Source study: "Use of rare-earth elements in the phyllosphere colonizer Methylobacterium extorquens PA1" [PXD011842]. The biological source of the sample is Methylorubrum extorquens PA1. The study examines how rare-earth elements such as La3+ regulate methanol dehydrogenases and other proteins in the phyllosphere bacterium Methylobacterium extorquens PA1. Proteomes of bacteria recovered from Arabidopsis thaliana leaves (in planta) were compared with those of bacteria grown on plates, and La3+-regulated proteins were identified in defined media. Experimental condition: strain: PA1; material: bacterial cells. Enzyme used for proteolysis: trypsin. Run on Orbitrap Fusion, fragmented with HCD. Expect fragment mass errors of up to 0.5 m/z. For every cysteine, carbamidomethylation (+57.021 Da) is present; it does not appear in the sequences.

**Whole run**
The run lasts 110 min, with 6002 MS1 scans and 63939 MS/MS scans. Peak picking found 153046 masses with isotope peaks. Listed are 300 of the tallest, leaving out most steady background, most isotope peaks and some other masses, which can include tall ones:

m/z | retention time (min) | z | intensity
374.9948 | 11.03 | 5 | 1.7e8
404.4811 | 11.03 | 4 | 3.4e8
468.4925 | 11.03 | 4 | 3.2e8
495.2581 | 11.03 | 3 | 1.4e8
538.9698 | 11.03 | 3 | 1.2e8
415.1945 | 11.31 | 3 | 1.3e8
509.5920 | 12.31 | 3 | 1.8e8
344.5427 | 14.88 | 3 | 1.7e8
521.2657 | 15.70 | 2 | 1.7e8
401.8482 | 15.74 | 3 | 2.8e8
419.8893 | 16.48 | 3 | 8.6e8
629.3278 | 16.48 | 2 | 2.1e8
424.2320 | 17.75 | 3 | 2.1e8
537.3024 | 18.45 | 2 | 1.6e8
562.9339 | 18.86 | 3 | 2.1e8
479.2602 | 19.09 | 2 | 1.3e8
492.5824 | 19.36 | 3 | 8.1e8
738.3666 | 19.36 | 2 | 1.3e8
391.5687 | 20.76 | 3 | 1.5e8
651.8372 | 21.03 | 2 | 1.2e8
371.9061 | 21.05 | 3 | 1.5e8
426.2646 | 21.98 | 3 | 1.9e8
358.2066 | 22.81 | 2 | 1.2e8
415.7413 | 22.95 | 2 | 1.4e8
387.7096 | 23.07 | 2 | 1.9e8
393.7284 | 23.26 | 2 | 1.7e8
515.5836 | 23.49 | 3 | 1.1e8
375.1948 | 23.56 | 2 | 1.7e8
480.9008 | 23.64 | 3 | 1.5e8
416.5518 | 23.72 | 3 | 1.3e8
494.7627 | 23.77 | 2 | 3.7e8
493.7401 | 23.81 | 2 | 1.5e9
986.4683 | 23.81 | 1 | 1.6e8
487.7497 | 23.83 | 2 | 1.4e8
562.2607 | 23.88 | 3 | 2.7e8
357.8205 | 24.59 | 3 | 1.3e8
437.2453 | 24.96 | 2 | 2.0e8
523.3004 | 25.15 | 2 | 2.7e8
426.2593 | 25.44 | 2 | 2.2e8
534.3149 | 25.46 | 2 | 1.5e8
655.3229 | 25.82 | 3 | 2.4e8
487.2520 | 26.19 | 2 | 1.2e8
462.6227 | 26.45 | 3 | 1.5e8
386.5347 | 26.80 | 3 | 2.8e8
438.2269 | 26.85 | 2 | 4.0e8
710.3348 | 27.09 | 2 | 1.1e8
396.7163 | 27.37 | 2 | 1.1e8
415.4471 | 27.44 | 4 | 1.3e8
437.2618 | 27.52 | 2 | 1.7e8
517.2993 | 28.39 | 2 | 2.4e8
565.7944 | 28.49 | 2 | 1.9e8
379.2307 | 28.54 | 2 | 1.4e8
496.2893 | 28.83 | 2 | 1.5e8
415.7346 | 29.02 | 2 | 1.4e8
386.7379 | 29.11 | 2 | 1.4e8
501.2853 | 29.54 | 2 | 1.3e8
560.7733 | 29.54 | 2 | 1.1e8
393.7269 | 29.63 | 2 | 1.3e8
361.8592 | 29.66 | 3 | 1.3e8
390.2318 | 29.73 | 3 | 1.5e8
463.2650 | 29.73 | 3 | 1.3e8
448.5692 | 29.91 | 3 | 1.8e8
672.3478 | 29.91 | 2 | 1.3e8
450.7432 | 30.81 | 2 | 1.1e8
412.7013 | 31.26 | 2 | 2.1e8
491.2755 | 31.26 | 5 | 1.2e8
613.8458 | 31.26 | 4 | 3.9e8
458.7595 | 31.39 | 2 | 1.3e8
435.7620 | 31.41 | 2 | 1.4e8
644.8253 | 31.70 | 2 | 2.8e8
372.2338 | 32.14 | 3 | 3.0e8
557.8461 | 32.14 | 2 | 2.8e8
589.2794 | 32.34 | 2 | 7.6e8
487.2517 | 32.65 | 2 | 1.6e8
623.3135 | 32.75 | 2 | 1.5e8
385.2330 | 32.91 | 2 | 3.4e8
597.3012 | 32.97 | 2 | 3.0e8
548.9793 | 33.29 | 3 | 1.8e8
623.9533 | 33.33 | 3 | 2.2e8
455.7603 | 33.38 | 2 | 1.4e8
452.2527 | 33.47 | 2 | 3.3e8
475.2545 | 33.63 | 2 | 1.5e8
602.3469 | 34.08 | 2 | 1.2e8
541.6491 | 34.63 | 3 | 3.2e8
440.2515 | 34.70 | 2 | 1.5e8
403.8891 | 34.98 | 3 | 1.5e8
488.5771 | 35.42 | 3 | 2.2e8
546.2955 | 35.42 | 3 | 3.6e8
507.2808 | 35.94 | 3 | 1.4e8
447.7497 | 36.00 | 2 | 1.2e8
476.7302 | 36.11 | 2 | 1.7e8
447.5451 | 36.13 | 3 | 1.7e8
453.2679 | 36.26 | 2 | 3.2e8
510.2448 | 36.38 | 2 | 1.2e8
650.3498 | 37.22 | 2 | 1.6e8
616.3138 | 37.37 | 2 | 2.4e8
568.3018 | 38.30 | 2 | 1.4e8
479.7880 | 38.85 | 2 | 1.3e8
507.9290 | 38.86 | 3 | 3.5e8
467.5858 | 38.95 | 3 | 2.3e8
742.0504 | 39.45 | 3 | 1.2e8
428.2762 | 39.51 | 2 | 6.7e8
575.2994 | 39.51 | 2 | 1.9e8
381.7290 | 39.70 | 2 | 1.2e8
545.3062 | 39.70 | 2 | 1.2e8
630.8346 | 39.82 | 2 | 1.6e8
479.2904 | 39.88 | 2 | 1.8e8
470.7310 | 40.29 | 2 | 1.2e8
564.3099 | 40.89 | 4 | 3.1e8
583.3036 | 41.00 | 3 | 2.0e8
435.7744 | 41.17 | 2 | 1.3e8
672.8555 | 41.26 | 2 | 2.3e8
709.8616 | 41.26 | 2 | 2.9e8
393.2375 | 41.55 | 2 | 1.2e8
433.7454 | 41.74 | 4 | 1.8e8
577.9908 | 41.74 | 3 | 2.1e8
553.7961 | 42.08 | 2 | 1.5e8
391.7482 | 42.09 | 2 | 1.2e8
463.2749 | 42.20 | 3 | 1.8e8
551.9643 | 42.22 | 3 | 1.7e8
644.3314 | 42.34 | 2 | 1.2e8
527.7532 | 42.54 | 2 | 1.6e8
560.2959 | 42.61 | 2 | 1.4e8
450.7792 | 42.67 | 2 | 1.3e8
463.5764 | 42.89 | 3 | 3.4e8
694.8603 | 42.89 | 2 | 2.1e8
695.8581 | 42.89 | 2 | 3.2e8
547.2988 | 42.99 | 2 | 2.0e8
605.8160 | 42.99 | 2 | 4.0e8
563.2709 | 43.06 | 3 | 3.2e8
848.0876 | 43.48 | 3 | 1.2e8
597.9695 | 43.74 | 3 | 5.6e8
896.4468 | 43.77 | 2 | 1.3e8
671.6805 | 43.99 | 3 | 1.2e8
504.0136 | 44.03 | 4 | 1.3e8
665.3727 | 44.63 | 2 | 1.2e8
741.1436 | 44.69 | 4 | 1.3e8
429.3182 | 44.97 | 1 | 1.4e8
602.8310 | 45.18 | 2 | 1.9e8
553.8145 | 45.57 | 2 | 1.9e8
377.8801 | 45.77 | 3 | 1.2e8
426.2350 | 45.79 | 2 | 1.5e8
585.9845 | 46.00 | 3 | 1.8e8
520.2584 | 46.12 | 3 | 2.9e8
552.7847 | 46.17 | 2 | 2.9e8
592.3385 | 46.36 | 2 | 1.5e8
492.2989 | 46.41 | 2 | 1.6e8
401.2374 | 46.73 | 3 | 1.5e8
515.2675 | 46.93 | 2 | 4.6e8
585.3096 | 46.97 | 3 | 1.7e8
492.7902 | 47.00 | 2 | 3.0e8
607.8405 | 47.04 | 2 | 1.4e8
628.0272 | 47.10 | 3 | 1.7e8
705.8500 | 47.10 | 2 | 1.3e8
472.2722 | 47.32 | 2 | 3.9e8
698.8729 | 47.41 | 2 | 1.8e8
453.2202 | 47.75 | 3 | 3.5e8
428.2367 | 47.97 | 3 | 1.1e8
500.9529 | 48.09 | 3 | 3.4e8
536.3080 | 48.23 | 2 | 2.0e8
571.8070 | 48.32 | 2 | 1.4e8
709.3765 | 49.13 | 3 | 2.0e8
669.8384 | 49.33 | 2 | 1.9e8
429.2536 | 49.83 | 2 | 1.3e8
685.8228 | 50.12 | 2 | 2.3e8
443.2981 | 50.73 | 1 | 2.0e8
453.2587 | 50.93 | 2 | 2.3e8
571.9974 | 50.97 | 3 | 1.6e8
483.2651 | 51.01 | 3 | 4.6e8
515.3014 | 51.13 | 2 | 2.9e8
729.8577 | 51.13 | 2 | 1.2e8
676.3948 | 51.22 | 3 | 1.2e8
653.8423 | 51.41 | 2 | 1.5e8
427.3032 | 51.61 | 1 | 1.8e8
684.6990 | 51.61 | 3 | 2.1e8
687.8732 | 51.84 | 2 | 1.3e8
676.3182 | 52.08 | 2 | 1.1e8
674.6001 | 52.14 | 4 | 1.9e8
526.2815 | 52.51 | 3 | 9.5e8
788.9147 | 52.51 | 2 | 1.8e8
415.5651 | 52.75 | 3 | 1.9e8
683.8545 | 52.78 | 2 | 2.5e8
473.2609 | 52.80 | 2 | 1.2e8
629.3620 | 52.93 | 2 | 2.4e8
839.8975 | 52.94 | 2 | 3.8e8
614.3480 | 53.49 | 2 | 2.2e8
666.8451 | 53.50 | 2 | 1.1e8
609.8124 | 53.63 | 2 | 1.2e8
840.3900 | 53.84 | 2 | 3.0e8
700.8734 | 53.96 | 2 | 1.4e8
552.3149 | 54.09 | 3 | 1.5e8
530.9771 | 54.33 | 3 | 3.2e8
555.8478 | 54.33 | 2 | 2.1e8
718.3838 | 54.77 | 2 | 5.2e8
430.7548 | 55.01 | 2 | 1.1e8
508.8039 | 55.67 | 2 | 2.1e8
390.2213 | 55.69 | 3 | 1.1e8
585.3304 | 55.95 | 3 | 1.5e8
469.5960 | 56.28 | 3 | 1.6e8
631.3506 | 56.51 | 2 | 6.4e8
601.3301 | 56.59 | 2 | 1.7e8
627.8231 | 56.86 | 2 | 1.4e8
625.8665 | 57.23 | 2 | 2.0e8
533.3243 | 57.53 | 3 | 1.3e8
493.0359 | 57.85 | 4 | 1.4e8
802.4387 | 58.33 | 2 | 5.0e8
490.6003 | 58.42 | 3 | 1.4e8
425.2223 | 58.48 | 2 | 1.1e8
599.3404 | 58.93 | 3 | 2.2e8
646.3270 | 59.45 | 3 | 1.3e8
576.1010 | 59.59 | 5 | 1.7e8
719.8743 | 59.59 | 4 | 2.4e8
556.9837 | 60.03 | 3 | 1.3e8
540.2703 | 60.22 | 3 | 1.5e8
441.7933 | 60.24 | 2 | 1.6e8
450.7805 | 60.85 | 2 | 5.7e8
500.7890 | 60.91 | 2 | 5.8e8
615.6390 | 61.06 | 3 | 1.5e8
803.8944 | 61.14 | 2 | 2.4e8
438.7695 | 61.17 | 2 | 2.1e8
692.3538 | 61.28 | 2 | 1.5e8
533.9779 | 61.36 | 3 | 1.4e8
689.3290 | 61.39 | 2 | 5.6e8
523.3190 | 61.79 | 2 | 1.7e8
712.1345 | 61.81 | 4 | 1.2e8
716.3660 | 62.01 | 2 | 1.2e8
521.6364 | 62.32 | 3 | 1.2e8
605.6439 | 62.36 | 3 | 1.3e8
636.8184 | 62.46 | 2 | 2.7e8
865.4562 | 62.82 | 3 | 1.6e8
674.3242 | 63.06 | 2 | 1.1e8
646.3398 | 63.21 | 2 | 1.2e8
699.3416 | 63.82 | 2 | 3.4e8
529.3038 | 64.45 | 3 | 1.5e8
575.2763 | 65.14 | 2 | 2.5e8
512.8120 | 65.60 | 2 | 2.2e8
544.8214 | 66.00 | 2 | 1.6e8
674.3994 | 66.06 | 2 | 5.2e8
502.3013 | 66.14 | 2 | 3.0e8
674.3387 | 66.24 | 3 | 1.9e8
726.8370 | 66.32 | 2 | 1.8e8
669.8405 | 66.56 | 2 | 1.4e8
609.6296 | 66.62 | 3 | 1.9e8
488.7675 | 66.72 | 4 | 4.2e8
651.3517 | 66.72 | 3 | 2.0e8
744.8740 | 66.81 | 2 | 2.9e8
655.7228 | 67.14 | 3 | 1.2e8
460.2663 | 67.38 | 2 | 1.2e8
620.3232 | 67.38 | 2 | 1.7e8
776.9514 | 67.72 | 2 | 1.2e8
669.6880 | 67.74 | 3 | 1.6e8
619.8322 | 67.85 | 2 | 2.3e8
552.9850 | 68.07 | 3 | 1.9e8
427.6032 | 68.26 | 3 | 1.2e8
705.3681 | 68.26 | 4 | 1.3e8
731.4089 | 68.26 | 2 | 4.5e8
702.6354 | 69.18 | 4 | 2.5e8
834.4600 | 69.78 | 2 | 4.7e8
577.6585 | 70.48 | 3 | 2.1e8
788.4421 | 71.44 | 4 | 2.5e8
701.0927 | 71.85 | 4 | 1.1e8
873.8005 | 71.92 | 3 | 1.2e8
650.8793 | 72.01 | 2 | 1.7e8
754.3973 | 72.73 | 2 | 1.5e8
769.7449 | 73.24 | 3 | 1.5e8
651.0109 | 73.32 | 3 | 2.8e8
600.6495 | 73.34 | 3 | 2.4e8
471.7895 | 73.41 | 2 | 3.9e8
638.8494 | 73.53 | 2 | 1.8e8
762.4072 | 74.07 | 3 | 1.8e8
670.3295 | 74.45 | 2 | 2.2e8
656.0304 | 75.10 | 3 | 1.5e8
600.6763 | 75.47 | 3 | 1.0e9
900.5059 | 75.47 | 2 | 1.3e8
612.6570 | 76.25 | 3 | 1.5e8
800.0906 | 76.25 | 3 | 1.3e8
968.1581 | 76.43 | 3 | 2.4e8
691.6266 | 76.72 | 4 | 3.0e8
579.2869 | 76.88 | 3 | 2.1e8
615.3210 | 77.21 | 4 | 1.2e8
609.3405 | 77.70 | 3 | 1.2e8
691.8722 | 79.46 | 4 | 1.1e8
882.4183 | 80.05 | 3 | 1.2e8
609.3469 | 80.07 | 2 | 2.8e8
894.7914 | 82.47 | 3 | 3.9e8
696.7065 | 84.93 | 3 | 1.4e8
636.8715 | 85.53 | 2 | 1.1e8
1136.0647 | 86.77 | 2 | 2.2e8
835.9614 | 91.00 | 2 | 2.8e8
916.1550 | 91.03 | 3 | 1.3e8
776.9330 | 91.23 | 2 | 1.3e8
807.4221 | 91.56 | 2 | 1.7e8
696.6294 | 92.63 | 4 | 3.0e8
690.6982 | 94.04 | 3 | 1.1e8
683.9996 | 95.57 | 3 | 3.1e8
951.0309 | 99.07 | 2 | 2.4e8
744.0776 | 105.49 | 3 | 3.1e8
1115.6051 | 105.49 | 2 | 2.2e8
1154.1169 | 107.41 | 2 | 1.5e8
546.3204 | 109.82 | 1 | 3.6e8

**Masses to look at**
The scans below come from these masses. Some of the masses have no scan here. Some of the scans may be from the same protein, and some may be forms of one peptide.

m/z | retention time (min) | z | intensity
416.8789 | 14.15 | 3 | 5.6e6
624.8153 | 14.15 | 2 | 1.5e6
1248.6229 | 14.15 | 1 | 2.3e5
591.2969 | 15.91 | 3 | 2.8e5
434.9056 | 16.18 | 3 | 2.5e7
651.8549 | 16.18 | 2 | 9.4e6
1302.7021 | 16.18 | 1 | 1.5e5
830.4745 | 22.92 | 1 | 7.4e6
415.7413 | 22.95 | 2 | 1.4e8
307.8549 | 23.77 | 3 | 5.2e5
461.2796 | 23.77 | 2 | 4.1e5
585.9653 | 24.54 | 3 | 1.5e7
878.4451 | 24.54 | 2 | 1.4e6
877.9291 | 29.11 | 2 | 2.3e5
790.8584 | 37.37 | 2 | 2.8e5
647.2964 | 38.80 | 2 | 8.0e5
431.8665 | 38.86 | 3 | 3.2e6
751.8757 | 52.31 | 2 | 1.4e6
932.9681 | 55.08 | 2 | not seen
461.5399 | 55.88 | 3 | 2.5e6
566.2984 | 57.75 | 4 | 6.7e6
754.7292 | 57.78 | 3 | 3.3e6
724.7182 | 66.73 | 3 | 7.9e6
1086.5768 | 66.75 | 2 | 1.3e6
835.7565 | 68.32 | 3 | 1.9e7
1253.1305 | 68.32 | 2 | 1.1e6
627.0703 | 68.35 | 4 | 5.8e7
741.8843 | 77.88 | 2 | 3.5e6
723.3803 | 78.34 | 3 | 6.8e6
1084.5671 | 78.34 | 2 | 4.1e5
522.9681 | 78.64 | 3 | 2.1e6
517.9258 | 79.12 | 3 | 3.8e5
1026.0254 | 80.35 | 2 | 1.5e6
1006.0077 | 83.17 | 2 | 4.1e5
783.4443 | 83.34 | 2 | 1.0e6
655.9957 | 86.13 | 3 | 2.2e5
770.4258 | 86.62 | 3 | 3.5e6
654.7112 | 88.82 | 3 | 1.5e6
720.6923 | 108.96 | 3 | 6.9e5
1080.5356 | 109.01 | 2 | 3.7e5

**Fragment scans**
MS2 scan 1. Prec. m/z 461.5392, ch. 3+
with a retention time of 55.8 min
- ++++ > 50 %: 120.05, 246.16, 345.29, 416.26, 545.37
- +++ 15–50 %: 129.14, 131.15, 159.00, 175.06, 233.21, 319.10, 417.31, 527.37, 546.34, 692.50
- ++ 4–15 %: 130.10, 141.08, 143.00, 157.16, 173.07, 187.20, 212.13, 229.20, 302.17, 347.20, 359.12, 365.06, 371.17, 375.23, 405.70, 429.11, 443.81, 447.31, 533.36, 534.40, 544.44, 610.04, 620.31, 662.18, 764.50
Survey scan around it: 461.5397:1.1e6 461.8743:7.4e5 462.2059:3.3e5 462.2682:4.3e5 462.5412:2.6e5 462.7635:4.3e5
Peak annotations: no ion series assigned
Candidates, best first: not identified

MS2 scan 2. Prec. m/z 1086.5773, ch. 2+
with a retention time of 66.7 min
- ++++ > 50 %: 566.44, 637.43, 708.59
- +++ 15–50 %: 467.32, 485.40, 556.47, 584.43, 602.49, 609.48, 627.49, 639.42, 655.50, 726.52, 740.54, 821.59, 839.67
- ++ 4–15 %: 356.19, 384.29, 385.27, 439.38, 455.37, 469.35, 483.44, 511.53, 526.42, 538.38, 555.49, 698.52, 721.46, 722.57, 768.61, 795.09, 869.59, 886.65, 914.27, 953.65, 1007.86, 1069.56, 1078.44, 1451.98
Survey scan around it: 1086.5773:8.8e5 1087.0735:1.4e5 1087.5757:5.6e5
Peak annotations: b5-NH3 439.38, y4-NH3 467.32, y5-NH3 or b11 2+ 538.38, y5 555.49, a6 556.47, b6-H2O 566.44, b6 584.43, b7 721.46, y15 2+ 726.52, y16 2+ 795.09, y9 869.59, y20 2+ 1007.86, p-NH3 2+ 1078.44, y15 1451.98
Candidates, best first: {"SAPLSQHGPSLLDAGADAVPIR": 0.90}

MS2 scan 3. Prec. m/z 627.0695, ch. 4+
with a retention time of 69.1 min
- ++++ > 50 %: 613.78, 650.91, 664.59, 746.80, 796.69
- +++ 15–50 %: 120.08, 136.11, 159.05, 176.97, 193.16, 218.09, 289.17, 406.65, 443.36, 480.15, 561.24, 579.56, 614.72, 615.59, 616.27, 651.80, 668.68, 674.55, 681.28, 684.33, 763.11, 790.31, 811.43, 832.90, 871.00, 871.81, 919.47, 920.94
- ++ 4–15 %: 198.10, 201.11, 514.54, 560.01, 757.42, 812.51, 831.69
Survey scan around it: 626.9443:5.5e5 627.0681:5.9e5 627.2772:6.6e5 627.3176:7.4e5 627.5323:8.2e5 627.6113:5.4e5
Peak annotations: Imm-F 120.08, Imm-Y 136.11, y5 561.24, y14 2+ 757.42, y7 811.43, y16 2+ 871.81, y17 2+ 920.94
Candidates, best first: {"GYGFIQPDNGGKDVFVHISAVER": 0.90}

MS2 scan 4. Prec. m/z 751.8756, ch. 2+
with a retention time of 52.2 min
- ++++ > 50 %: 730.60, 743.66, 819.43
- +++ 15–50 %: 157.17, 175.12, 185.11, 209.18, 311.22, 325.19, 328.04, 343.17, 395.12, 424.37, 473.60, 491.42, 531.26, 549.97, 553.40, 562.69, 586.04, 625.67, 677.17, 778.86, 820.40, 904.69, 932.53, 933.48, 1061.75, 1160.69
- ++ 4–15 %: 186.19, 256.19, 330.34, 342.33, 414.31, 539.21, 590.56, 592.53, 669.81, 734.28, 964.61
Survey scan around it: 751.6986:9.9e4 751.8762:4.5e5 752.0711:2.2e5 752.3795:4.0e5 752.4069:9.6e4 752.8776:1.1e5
Peak annotations: y1-H2O 157.17, y1 175.12, b4-H2O 325.19, b4 343.17, a5 or y4-H2O 414.31, b5-H2O 424.37, y10 2+ 531.26, b6-H2O 553.40, y8 819.43, y8 13C 820.40, y9 932.53, y9 13C 933.48, y10 1061.75, y11 1160.69
Candidates, best first: {"AGLTVEIGNTDAEGR": 0.90}

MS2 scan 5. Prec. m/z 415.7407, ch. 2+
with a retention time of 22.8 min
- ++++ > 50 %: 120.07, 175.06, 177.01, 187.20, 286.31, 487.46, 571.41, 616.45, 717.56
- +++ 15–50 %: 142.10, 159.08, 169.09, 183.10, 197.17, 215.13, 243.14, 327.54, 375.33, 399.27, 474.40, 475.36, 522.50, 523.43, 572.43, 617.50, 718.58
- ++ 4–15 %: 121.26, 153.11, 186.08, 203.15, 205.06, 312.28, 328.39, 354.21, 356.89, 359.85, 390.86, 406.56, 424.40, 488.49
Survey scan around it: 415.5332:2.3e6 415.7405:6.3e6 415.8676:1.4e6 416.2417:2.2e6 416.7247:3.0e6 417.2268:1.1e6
Peak annotations: b2 159.08, y1 175.06, y5 2+ 286.31, y3 375.33, y4 474.40, y5 571.41, y5 13C 572.43
Candidates, best first: {"TGTPVISR": 0.85, "ITEAQLR": 0.05}
More than one peptide fits the precursor and some of the fragments.

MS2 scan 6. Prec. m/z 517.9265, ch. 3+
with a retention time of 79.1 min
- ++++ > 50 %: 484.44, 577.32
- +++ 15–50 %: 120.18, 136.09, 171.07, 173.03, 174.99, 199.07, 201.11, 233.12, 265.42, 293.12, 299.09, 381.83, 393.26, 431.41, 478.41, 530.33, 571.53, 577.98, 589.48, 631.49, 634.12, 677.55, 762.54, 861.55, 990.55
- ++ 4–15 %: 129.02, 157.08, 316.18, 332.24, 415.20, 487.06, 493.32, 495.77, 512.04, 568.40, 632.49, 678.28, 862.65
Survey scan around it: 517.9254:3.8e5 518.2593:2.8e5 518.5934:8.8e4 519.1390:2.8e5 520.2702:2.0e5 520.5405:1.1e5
Peak annotations: Imm-F 120.18, Imm-Y 136.09, y1-H2O 157.08, a2 171.07, y1 174.99, b2 199.07, y5 2+ 316.18, y6 2+ 381.83, y3 393.26, y7 2+ 431.41, y12 3+ 484.44, y8 2+ 495.77, y4 530.33, y9-H2O 2+ 568.40, b10-H2O 2+ 571.53, y9 2+ 577.32, y5 631.49, y5 13C 632.49, y10 2+ 634.12, y11 2+ 677.55, y6 762.54, y7 861.55, y7 13C 862.65, y8 990.55
Candidates, best first: {"TPSLYEVMTHFAR": 0.99}

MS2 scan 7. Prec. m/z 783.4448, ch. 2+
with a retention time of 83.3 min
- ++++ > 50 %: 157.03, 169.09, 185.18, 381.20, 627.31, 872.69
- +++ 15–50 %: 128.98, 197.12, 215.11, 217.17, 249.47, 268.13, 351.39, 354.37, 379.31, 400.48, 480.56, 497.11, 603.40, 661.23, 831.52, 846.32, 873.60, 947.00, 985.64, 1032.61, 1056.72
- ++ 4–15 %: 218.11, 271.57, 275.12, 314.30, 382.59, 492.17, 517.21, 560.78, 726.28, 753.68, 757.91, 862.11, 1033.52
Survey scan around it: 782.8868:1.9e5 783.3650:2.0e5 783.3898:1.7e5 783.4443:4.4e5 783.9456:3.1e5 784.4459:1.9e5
Peak annotations: a2 157.03, b2 185.18, b3 314.30, y7-H2O 2+ 379.31, b5-H2O 492.17, y12 2+ 627.31, y8 872.69, y8 13C 873.60, y9 985.64, y10 1056.72
Candidates, best first: {"ALEPVALPIEIDSAK": 0.80}

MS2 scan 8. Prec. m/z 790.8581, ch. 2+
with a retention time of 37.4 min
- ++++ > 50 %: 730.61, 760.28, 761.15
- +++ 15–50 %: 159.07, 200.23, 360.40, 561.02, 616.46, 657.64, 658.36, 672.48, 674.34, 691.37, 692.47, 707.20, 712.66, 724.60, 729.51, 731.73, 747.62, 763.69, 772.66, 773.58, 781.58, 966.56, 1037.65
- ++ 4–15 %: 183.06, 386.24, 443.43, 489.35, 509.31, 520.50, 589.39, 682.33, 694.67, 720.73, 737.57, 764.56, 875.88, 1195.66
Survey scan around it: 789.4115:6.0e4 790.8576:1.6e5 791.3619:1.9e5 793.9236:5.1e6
Peak annotations: Imm-W 159.07, b2 200.23, y3 360.40, b3 386.24, b4 443.43, y4 489.35, y11-H2O 2+ 561.02, y12-H2O 2+ 589.39, b7 672.48, y13 2+ 691.37, b8 729.51, y6 781.58, y9 966.56, y10 1037.65, y12 1195.66
Candidates, best first: {"AQWGTAGGAYEEGQR": 0.99}

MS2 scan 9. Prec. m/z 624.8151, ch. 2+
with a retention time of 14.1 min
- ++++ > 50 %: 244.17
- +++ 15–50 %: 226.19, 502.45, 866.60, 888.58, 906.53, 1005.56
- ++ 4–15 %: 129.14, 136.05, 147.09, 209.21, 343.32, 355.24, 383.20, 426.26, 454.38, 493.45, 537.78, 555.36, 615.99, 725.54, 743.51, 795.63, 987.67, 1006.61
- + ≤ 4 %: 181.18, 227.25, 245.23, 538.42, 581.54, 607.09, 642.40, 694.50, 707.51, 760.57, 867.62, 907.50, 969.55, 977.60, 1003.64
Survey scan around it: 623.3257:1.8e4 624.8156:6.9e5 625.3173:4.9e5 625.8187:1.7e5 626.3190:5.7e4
Peak annotations: y1-H2O 129.14, Imm-Y 136.05, y2-H2O 226.19, y2 244.17, y3 343.32, a4 355.24, b4 383.20, a5 426.26, b5 454.38, y9 2+ 502.45, y10 2+ 537.78, b6 555.36, y11 2+ 581.54, p-H2O 2+ 615.99, b7 642.40, y6 694.50, b8-H2O 725.54, b8 743.51, y7 795.63, y8 866.60, y8 13C 867.62, b9-H2O 888.58, b9 906.53, b9 13C 907.50, a10 977.60, b10-H2O 987.67, y9 1003.64, b10 1005.56, b10 13C 1006.61
Candidates, best first: {"SSAHATSTYVPK": 0.99}

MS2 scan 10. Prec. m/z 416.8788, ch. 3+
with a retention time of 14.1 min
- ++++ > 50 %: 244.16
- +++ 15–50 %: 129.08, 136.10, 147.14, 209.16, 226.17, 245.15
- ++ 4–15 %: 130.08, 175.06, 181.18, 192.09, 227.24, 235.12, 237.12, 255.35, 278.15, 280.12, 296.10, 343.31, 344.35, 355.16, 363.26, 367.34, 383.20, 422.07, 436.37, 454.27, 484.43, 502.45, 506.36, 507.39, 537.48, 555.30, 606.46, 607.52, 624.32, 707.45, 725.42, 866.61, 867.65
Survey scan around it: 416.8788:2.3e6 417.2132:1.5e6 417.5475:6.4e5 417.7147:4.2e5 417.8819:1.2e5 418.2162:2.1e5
Same neutral mass as scan 9, in a different charge state and at about the same time. The peaks in common include that scan's b4, b5, b6, y2, y3, y8 and y9 2+.
Peak annotations: y1-H2O 129.08, Imm-Y 136.10, y1 147.14, b2 175.06, b4 2+ 192.09, y2-H2O 226.17, y2 244.16, b6 2+ 278.15, y3 343.31, b8-H2O 2+ 363.26, b4 383.20, b5 454.27, y9 2+ 502.45, y4 506.36, b6 555.30, y5 607.52, b7-H2O 624.32, b8-H2O 725.42, y8 866.61
Candidates, best first: {"SSAHATSTYVPK": 0.99}

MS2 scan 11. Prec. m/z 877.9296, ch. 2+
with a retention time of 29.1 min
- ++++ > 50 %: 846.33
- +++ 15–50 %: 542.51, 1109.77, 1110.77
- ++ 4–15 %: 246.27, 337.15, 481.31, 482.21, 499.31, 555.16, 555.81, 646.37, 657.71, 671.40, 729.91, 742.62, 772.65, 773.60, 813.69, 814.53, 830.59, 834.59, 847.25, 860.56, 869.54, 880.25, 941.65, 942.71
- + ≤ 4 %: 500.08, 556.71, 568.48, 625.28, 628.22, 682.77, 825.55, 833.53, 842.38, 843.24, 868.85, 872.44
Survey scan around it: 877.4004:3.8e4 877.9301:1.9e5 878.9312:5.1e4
Peak annotations: y2 246.27, b6-H2O 481.31, b6 499.31, y5 542.51, y12 2+ 555.81, b7 646.37, y14 2+ 657.71, y6 671.40, y7 742.62, y8 813.69, b9 814.53, y10 941.65, y10 13C 942.71, y12 1109.77, y12 13C 1110.77
Candidates, best first: {"(pyro)-QVSGSGM(ox)PAGAAAEPAKRA": 0.99}

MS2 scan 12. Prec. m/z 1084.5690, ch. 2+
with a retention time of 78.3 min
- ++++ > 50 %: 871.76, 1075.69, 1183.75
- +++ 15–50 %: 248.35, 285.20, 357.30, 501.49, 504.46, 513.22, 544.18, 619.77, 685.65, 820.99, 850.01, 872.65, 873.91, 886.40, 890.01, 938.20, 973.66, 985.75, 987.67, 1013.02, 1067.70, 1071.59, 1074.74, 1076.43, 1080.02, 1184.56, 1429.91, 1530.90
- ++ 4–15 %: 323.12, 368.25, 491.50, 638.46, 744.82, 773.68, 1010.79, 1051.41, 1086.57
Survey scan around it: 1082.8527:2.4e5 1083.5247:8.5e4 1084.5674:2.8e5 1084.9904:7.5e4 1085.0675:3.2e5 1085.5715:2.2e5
Peak annotations: b3-H2O 248.35, b4 323.12, y3-NH3 357.30, b6 491.50, y11 2+ 544.18, b7 638.46, b9 886.40, y10 973.66, b10 985.75, y20 2+ 987.67, p-H2O 2+ 1075.69, y11 1086.57, y12 1183.75, y12 13C 1184.56, y14 1429.91, y15 1530.90
Candidates, best first: {"HGAGPAFTFVPLASGEALAQAR": 0.90}

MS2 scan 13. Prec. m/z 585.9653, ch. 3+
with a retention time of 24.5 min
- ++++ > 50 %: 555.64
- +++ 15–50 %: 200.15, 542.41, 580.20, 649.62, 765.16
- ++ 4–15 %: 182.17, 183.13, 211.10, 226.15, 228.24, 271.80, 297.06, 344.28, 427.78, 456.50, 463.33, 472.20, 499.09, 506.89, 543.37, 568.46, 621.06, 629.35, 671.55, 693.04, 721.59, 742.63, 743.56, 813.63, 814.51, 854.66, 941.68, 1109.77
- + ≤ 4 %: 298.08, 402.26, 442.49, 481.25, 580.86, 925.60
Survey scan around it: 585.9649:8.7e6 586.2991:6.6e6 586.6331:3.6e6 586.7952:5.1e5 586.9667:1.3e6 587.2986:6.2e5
Compared with scan 11, the neutral mass is about 1.03 Da heavier. Recurring here: that scan's y5, y6, y7, y8, y10, y12 and y12 2+.
Peak annotations: a2 200.15, y5 2+ 271.80, b11-H2O 2+ 463.33, y11 2+ 506.89, y5 542.41, y12 2+ 555.64, p-H2O 3+ 580.20, y13 2+ 621.06, b7-H2O 629.35, y14 2+ 649.62, y6 671.55, y15 2+ 693.04, y16 2+ 721.59, y7 742.63, y7 13C 743.56, y17 2+ 765.16, y8 813.63, b11-H2O 925.60, y10 941.68, y12 1109.77
Candidates, best first: {"QVSGSGMPAGAAAEPAKRA": 0.99}

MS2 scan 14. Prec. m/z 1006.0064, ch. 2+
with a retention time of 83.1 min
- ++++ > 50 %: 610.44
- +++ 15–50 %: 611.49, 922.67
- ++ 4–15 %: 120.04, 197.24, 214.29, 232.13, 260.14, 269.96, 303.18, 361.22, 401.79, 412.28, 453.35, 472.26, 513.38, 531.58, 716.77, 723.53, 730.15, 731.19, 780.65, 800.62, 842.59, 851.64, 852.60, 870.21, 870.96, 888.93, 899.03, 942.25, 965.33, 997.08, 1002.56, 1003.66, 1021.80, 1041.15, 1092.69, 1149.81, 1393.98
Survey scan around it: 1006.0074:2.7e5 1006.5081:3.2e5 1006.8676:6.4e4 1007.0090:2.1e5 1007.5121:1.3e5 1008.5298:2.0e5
Peak annotations: a2 232.13, b2 260.14, y2 303.18, b3 361.22, b4-H2O 472.26, y4 513.38, y5 610.44, y5 13C 611.49, y6 723.53, y7 780.65, y8 851.64, y9 922.67, p-H2O 2+ 997.08, y10 1021.80, y11 1092.69, y12 1149.81
Candidates, best first: {"CVTEEGWGAVAAGLPPLQR": 0.99}

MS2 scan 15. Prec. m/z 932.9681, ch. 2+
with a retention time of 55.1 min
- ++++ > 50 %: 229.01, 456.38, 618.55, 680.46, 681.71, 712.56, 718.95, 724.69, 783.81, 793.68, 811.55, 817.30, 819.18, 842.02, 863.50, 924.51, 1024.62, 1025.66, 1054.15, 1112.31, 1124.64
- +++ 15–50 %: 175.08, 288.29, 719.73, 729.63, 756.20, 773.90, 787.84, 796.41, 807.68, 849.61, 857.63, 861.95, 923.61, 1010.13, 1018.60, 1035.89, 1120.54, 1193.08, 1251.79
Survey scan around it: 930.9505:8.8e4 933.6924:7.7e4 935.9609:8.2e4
Peak annotations: y1 175.08, b2 229.01, y12 2+ 718.95, y13 2+ 783.81, y14 2+ 819.18, y7 923.61, y8 1024.62, y10 1251.79
Candidates, best first: {"DLAEGQKVTYEVEIDR": 0.90}

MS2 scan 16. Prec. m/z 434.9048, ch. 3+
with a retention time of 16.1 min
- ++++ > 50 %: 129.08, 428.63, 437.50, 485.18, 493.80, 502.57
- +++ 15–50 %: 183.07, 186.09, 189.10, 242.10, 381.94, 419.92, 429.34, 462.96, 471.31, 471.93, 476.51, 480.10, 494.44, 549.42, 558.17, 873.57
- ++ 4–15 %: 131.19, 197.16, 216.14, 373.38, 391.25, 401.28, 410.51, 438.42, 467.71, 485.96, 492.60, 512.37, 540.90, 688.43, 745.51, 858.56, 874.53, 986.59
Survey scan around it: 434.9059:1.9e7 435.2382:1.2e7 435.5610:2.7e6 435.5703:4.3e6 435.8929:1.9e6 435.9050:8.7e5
Peak annotations: y2 189.10, b2 216.14, b8 2+ 373.38, b4 401.28, b9 2+ 437.50, b10 2+ 493.80, b5-H2O 512.37, y5 or b11 2+ 558.17, b7 688.43, b8 745.51, b9 873.57, b9 13C 874.53, b10 986.59
Candidates, best first: {"KSGKESAGQLQVA": 0.99}

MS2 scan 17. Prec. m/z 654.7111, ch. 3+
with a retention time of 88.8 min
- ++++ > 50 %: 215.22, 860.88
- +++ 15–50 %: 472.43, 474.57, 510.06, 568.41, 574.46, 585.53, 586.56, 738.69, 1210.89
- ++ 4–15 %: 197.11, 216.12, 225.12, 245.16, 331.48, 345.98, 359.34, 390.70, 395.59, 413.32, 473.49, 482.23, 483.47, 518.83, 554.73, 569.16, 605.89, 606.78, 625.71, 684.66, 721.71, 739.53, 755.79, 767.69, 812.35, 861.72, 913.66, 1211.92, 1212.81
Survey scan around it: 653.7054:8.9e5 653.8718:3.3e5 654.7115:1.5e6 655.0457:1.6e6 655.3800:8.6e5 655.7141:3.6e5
Peak annotations: a2 215.22, y3 359.34, y4 472.43, y4 13C 473.49, y17 3+ 574.46, y5 585.53, y5 13C 586.56, y12 2+ 605.89, y6 684.66, y15 2+ 738.69, y7 755.79, y16 2+ 812.35, y17 2+ 860.88, y9 913.66, y12 1210.89, y12 13C 1211.92
Candidates, best first: {"ELPFAGHPTVGTAVLLALR": 0.99}

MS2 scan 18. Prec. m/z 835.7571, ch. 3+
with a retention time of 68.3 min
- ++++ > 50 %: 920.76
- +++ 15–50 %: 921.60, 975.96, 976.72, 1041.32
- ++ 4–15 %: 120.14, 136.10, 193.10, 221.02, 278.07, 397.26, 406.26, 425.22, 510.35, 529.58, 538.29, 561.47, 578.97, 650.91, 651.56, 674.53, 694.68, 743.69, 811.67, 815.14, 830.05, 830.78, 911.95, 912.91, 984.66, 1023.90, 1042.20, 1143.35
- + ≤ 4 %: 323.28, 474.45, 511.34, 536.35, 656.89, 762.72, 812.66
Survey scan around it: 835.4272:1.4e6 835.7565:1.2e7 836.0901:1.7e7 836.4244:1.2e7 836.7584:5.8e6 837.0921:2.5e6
Same neutral mass as scan 3, at another charge. The peaks in common include scan 3's y5, y7 and y17 2+.
Peak annotations: Imm-F 120.14, Imm-Y 136.10, a2 193.10, b2 221.02, b3 278.07, a4 397.26, y7 2+ 406.26, b4 425.22, y4 474.45, a5 510.35, y9 2+ 529.58, b5 538.29, y5 561.47, y10 2+ 578.97, y18-H2O 3+ 650.91, y18 3+ 656.89, y6 674.53, y19 3+ 694.68, y20 3+ 743.69, y21 3+ 762.72, y7 811.67, y7 13C 812.66, p-H2O 3+ 830.05, y17 2+ 920.76, y18-H2O 2+ or y18-NH3 2+ 975.96, y18 2+ 984.66, y19 2+ 1041.32, y21 2+ 1143.35
Candidates, best first: {"GYGFIQPDNGGKDVFVHISAVER": 0.99}

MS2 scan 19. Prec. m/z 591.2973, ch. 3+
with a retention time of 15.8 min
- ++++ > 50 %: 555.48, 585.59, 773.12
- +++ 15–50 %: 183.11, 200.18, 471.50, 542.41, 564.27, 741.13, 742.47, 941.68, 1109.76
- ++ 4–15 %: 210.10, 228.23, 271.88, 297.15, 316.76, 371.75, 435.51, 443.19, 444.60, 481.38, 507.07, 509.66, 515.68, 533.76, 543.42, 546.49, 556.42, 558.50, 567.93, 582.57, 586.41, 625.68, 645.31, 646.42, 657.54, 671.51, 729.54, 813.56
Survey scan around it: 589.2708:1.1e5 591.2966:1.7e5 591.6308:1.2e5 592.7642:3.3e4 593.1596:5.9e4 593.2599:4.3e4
Relative to scan 13, the neutral mass is about 16.00 Da heavier. Recurring here: scan 13's y5, y5 2+, y6, y7, y8, y10, y12 and y12 2+. Moved by the same mass, divided by the ion's charge: scan 13's y14 2+ to 657.54, y16 2+ to 729.54, y17 2+ to 773.12.
Peak annotations: a2 200.18, b2 228.23, y5 2+ 271.88, b3-H2O 297.15, y7 2+ or b8-H2O 2+ 371.75, y9 2+ 443.19, b10 2+ 444.60, y10 2+ or b11-H2O 2+ 471.50, y11 2+ or b12-H2O 2+ 507.07, b12 2+ or y17 3+ 515.68, y5 542.41, y5 13C 543.42, y12-H2O 2+ 546.49, y12 2+ 555.48, p-H2O 3+ 585.59, b7-H2O 645.31, y14 2+ 657.54, y6 671.51, y16 2+ 729.54, y7 742.47, y17 2+ 773.12, y8 813.56, y10 941.68, y12 1109.76
Candidates, best first: {"QVSGSGM(ox)PAGAAAEPAKRA": 0.99}

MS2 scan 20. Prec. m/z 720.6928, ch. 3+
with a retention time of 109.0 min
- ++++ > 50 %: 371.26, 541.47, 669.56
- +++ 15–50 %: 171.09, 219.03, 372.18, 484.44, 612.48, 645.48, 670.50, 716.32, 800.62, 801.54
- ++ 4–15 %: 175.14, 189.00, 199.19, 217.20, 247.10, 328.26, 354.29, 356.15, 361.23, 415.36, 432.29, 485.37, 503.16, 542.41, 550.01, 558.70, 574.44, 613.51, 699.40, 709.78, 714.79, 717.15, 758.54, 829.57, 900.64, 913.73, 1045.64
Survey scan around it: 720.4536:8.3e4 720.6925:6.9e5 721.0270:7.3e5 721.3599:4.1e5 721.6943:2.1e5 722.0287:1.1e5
Peak annotations: y1 175.14, a2 219.03, b2 247.10, y3-NH3 354.29, b4 361.23, y3 371.26, y3 13C 372.18, b5 432.29, y4 484.44, b6 503.16, y5 541.47, y5 13C 542.41, b7 574.44, y6 612.48, y6 13C 613.51, b8 645.48, y7 669.56, y7 13C 670.50, p-H2O 3+ 714.79, b9 or y15 2+ 758.54, y8 800.62, y8 13C 801.54, b10 or y17 2+ 829.57, y9 913.73
Candidates, best first: {"DMGGAAAALAAAEM(ox)IMGAGLPVR": 0.98}

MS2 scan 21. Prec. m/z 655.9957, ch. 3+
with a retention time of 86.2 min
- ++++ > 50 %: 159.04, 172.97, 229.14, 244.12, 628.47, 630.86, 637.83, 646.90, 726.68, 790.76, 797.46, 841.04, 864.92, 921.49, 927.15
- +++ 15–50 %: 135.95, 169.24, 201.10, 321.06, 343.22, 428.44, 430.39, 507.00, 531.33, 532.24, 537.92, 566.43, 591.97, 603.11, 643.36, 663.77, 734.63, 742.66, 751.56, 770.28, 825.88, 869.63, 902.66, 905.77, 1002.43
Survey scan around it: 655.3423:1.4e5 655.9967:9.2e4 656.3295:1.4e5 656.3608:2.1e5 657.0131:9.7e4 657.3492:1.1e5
Peak annotations: Imm-Y 135.95, a2 201.10, b2 229.14, y4 430.39, y5 531.33, y13 2+ 790.76, y14 2+ 841.04, y15 2+ 869.63, y16 2+ 927.15
Candidates, best first: {"IDGTPFHYFELDTALAR": 0.75}

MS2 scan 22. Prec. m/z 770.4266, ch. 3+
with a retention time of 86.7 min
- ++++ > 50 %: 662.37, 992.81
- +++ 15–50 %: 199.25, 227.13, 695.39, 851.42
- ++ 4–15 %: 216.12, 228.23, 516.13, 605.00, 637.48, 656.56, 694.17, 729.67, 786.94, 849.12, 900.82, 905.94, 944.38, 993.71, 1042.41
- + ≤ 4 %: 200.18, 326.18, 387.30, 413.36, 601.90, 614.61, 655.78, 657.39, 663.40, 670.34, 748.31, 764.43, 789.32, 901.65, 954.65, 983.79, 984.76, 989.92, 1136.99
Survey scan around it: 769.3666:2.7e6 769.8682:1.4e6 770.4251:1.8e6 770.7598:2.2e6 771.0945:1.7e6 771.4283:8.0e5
Peak annotations: a2 199.25, b2 227.13, b3 326.18, y3 387.30, y11 2+ 601.90, y12 2+ 637.48, y6 656.56, y6 13C 657.39, y19 3+ 662.37, y13 2+ 694.17, y20 3+ 695.39, y14 2+ 729.67, y16 2+ 851.42, y17 2+ 900.82, y18 2+ 944.38, y19 2+ 992.81, y20 2+ 1042.41
Candidates, best first: {"LIVPSVENAIAGDAFRPGDVIR": 0.99}

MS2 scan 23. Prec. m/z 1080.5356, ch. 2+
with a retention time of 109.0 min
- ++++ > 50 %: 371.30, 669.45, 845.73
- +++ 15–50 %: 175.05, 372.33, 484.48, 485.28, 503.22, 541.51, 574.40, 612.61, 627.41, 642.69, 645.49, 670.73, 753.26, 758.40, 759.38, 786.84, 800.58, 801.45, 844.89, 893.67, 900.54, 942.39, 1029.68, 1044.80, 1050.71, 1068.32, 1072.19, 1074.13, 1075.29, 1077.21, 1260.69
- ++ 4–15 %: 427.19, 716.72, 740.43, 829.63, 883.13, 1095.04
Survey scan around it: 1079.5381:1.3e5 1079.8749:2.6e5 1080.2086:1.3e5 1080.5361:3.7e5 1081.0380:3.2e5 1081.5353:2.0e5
Same neutral mass as scan 20, at another charge and at about the same time. Recurring here: that scan's b8, y1, y3, y4, y5, y6, y7 and y8.
Peak annotations: y1 175.05, y3 371.30, y3 13C 372.33, y4 484.48, b6 503.22, y5 541.51, b7 574.40, y6 612.61, b8-H2O 627.41, b8 645.49, y7 669.45, b9-H2O 740.43, b9 758.40, y8 800.58, a10 801.45, b10 or y17 2+ 829.63, b11 900.54, y12 1260.69
Candidates, best first: {"DMGGAAAALAAAEM(ox)IMGAGLPVR": 0.95, "DMGGAAAALAAAEMIM(ox)GAGLPVR": 0.05}
Localization is not certain.

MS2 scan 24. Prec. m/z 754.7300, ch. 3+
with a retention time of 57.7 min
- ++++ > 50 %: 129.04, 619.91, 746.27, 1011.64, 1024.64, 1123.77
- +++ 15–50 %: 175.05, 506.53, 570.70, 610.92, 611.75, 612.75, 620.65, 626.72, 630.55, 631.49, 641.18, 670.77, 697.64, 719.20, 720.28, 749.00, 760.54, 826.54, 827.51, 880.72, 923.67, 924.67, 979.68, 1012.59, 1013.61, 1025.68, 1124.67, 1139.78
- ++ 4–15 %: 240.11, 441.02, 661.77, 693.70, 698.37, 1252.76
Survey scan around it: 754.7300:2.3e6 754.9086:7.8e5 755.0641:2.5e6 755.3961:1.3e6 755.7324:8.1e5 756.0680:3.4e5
Compared with scan 15, this peptide measures about 397.25 Da heavier. Recurring here: scan 15's y1, y7, y8 and y12 2+.
Peak annotations: b2 129.04, y1 175.05, b10 2+ 506.53, b11 2+ 570.70, b12-H2O 2+ 610.92, b12 2+ 619.91, y10 2+ 626.72, b13-H2O 2+ 661.77, b13 2+ 670.77, b7 697.64, y12 2+ 719.20, p-H2O 3+ 749.00, y6 760.54, b8 826.54, b8 13C 827.51, y7 923.67, y7 13C 924.67, y8 1024.64, y8 13C 1025.68, y9 1123.77, y9 13C 1124.67, b11 1139.78
Candidates, best first: {"AGLRDLAEGQKVTYEVEIDR": 0.99}

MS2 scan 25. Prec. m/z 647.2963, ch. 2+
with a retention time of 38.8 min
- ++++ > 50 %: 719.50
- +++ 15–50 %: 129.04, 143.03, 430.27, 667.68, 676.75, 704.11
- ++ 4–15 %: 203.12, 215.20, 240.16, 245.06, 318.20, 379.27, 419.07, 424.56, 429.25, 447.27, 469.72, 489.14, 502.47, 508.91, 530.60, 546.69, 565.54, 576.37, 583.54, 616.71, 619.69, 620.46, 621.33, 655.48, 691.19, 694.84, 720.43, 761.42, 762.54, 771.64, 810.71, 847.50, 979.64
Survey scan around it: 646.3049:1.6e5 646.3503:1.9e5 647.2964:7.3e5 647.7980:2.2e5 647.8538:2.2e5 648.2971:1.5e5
Peak annotations: b2 203.12, y2-NH3 215.20, b3 318.20, y3 379.27, y7 2+ 424.56, b4-H2O 429.25, b4 447.27, y8 2+ 489.14, y9 2+ 546.69, y4 565.54, b6-NH3 655.48, y6 719.50, y6 13C 720.43, y7 847.50
Candidates, best first: {"SDDEKPGWFGR": 0.99}

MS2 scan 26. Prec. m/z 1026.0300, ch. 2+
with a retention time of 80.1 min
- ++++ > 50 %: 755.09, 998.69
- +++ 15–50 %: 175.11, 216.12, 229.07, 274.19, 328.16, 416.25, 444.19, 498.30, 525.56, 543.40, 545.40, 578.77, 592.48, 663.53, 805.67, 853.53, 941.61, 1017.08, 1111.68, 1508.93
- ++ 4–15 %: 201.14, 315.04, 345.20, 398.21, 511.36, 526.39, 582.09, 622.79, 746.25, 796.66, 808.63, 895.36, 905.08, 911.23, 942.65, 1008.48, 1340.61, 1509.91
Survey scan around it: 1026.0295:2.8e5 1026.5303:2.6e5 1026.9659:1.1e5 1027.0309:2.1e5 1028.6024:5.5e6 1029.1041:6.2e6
Peak annotations: y1 175.11, a2 201.14, b2 229.07, y2 274.19, b3 328.16, y3 345.20, y4-H2O 398.21, y4 416.25, b5 543.40, y5 545.40, y15 2+ 755.09, y16-H2O 2+ 796.66, y16 2+ 805.67, b8-NH3 808.63, y17-H2O 2+ 853.53, y9 941.61, y9 13C 942.65, y10 998.69, p-H2O 2+ 1017.08, y11 1111.68, y13 1340.61, y15 1508.93, y15 13C 1509.91
Candidates, best first: {"DLVNTPANDLGPAEVEAAVR": 0.90}

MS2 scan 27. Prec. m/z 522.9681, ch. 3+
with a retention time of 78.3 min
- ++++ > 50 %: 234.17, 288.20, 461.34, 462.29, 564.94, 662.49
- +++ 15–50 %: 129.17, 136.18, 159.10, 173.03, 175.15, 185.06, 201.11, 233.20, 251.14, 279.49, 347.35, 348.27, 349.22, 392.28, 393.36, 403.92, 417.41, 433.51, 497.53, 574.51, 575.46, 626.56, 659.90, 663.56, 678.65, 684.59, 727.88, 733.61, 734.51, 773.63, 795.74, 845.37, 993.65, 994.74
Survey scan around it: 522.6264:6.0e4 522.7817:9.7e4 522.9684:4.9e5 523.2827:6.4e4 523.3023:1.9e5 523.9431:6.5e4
Peak annotations: y1-H2O 129.17, Imm-Y 136.18, y3 2+ 175.15, y2 234.17, y3 349.22, b4 461.34, y9 2+ 497.53, b5 574.51, y5 575.46, y6 662.49, y6 13C 663.56, y13 2+ 727.88, y7 733.61, y9 993.65
Candidates, best first: {"LPLHLPYASLLDSK": 0.99}

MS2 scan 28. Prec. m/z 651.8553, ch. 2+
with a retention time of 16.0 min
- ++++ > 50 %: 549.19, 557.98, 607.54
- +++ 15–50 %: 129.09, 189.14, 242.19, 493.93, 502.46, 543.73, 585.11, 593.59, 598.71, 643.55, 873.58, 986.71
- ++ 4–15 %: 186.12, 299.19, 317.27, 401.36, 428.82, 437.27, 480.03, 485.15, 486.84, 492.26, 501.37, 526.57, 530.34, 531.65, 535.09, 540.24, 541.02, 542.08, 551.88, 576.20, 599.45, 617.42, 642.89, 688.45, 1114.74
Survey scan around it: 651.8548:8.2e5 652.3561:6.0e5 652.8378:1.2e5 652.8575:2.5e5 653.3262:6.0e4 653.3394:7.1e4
Same neutral mass as scan 16, at another charge and at about the same time. The peaks in common include scan 16's b4, b7, b9, b9 2+, b10, b10 2+ and y2.
Peak annotations: y2 189.14, y3-H2O 299.19, y3 317.27, b4 401.36, b9 2+ 437.27, b10 2+ 493.93, a5 502.46, b5 530.34, b11 2+ 557.98, b6-H2O 599.45, b12 2+ 607.54, b6 617.42, p-H2O 2+ 642.89, b7 688.45, b9 873.58, b10 986.71, b11 1114.74
Candidates, best first: {"KSGKESAGQLQVA": 0.99}

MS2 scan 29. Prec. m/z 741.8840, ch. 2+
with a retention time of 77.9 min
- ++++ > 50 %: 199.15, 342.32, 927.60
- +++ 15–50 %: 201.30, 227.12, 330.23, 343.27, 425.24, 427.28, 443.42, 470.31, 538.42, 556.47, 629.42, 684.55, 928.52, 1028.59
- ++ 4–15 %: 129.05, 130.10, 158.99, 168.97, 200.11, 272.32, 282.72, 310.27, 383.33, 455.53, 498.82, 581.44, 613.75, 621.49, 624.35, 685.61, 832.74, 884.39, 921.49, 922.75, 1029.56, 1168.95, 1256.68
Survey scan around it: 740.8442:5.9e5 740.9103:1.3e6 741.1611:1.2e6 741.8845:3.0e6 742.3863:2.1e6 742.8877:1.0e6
Peak annotations: Imm-W 158.99, a2 199.15, b2 227.12, y2 272.32, b3 342.32, a4 427.28, b4 455.53, b5-H2O 538.42, b5 556.47, y6 684.55, y8 927.60, y8 13C 928.52, y9 1028.59, y9 13C 1029.56, y11 1256.68
Candidates, best first: {"LIDLTWGPEDAPR": 0.99}

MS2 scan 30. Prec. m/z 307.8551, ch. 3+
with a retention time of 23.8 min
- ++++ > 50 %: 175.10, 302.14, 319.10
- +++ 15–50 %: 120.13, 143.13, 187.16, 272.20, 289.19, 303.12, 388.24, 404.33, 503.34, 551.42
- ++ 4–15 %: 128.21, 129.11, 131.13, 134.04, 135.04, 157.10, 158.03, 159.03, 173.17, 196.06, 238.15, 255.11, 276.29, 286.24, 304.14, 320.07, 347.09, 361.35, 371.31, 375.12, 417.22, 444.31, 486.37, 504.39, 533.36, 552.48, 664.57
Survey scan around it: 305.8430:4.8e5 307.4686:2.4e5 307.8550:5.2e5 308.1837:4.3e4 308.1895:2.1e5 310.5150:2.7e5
Peak annotations: Imm-F 120.13, y1-H2O 157.10, y1-NH3 158.03, a2 173.17, y1 175.10, y4 2+ 276.29, y2-NH3 286.24, p-H2O 3+ 302.14, y6 2+ 361.35, b4 371.31, y3 404.33, y4-H2O 533.36, y4 551.42, y4 13C 552.48, y5 664.57
Candidates, best first: {"VTGLFTKR": 0.99}

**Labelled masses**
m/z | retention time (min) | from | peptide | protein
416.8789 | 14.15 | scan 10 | SSAHATSTYVPK | Cytochrome b (A0A1S1P505)
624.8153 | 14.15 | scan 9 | SSAHATSTYVPK | Cytochrome b (A0A1S1P505)
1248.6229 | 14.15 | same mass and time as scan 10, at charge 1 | SSAHATSTYVPK | Cytochrome b (A0A1S1P505)
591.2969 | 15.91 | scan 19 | QVSGSGM(ox)PAGAAAEPAKRA | Cytochrome b (A0A1S1P505)
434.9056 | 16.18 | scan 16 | KSGKESAGQLQVA | Cold-shock DNA-binding domain protein (A0A2N9AW19)
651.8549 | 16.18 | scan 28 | KSGKESAGQLQVA | Cold-shock DNA-binding domain protein (A0A2N9AW19)
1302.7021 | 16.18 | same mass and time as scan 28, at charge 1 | KSGKESAGQLQVA | Cold-shock DNA-binding domain protein (A0A2N9AW19)
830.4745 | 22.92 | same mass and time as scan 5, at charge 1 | TGTPVISR | ftsY
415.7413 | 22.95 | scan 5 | TGTPVISR | ftsY
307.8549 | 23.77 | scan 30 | VTGLFTKR | ftsY
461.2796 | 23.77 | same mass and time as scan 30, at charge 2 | VTGLFTKR | ftsY
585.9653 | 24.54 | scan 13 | QVSGSGMPAGAAAEPAKRA | Cytochrome b (A0A1S1P505)
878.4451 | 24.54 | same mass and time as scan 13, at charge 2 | QVSGSGMPAGAAAEPAKRA | Cytochrome b (A0A1S1P505)
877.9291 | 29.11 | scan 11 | (pyro)-QVSGSGM(ox)PAGAAAEPAKRA | Cytochrome b (A0A1S1P505)
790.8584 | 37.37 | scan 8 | AQWGTAGGAYEEGQR | Tryptophan 2-monooxygenase (A0A2N9AYD6)
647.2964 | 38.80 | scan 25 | SDDEKPGWFGR | ftsY
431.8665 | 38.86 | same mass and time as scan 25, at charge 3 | SDDEKPGWFGR | ftsY
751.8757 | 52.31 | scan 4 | AGLTVEIGNTDAEGR | Leucine aminopeptidase (A0A2N9APW5)
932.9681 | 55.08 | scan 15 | DLAEGQKVTYEVEIDR | Cold-shock DNA-binding domain protein (A0A2N9AW19)
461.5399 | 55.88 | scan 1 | no label | -
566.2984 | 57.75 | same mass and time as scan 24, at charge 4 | AGLRDLAEGQKVTYEVEIDR | Cold-shock DNA-binding domain protein (A0A2N9AW19)
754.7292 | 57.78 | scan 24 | AGLRDLAEGQKVTYEVEIDR | Cold-shock DNA-binding domain protein (A0A2N9AW19)
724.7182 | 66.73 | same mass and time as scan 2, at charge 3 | SAPLSQHGPSLLDAGADAVPIR | Leucine aminopeptidase (A0A2N9APW5)
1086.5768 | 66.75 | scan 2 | SAPLSQHGPSLLDAGADAVPIR | Leucine aminopeptidase (A0A2N9APW5)
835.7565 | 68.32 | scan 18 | GYGFIQPDNGGKDVFVHISAVER | Cold-shock DNA-binding domain protein (A0A2N9AW19)
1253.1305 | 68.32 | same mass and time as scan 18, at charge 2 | GYGFIQPDNGGKDVFVHISAVER | Cold-shock DNA-binding domain protein (A0A2N9AW19)
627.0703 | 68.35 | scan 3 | GYGFIQPDNGGKDVFVHISAVER | Cold-shock DNA-binding domain protein (A0A2N9AW19)
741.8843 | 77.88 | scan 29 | LIDLTWGPEDAPR | a variant or close relative of Leucine aminopeptidase (A0A2N9APW5)
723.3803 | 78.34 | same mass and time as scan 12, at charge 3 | HGAGPAFTFVPLASGEALAQAR | PhzF family phenazine biosynthesis protein (A0AAX3W8X9)
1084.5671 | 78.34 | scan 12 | HGAGPAFTFVPLASGEALAQAR | PhzF family phenazine biosynthesis protein (A0AAX3W8X9)
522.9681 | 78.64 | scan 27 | LPLHLPYASLLDSK | Leucine aminopeptidase (A0A2N9APW5)
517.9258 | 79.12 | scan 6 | TPSLYEVMTHFAR | Helicase C-terminal domain-containing protein (A0A2N9AXD7)
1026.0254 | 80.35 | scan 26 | DLVNTPANDLGPAEVEAAVR | a variant or close relative of Leucine aminopeptidase (A0A2N9APW5)
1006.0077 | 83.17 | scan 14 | CVTEEGWGAVAAGLPPLQR | Leucine aminopeptidase (A0A2N9APW5)
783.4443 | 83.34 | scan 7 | ALEPVALPIEIDSAK (uncertain) | ftsY, if the peptide is right
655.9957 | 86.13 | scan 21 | IDGTPFHYFELDTALAR (uncertain) | Tryptophan 2-monooxygenase (A0A2N9AYD6), if the peptide is right
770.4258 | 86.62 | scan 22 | LIVPSVENAIAGDAFRPGDVIR | Leucine aminopeptidase (A0A2N9APW5)
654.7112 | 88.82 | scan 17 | ELPFAGHPTVGTAVLLALR | PhzF family phenazine biosynthesis protein (A0AAX3W8X9)
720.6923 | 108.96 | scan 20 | DMGGAAAALAAAEM(ox)IMGAGLPVR | Leucine aminopeptidase (A0A2N9APW5)
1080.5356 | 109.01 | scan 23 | DMGGAAAALAAAEM(ox)IMGAGLPVR (site uncertain) | Leucine aminopeptidase (A0A2N9APW5)

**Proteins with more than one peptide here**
- Scans 2, 4, 14, 20, 22, 23, 26, 27 and 29: 8 peptides of Leucine aminopeptidase (TK0001_2792, A0A2N9APW5, Methylorubrum extorquens) or of its close relatives.
- Scans 3, 15, 16, 18, 24 and 28: 4 peptides of Cold-shock DNA-binding domain protein (TK0001_4950, A0A2N9AW19, Methylorubrum extorquens). These scans cover residues 141-196 of its 196 residues.
- Scans 5, 25 and 30: 3 peptides of Signal recognition particle receptor FtsY (ftsY, A0AAX3W9C2, Methylorubrum extorquens). These scans cover residues 2-12, 204-211 and 337-344 of its 488 residues. Scan 7 may belong here too.
- Scans 9, 10, 11, 13 and 19: 2 peptides of Cytochrome b (BK022_01660, A0A1S1P505, Methylorubrum extorquens). These scans cover residues 2-13 and 412-430 of its 430 residues.
- Scans 12 and 17: 2 peptides of PhzF family phenazine biosynthesis protein (KEC54_15050, A0AAX3W8X9, Methylorubrum extorquens). These scans cover residues 71-89 and 170-191 of its 309 residues.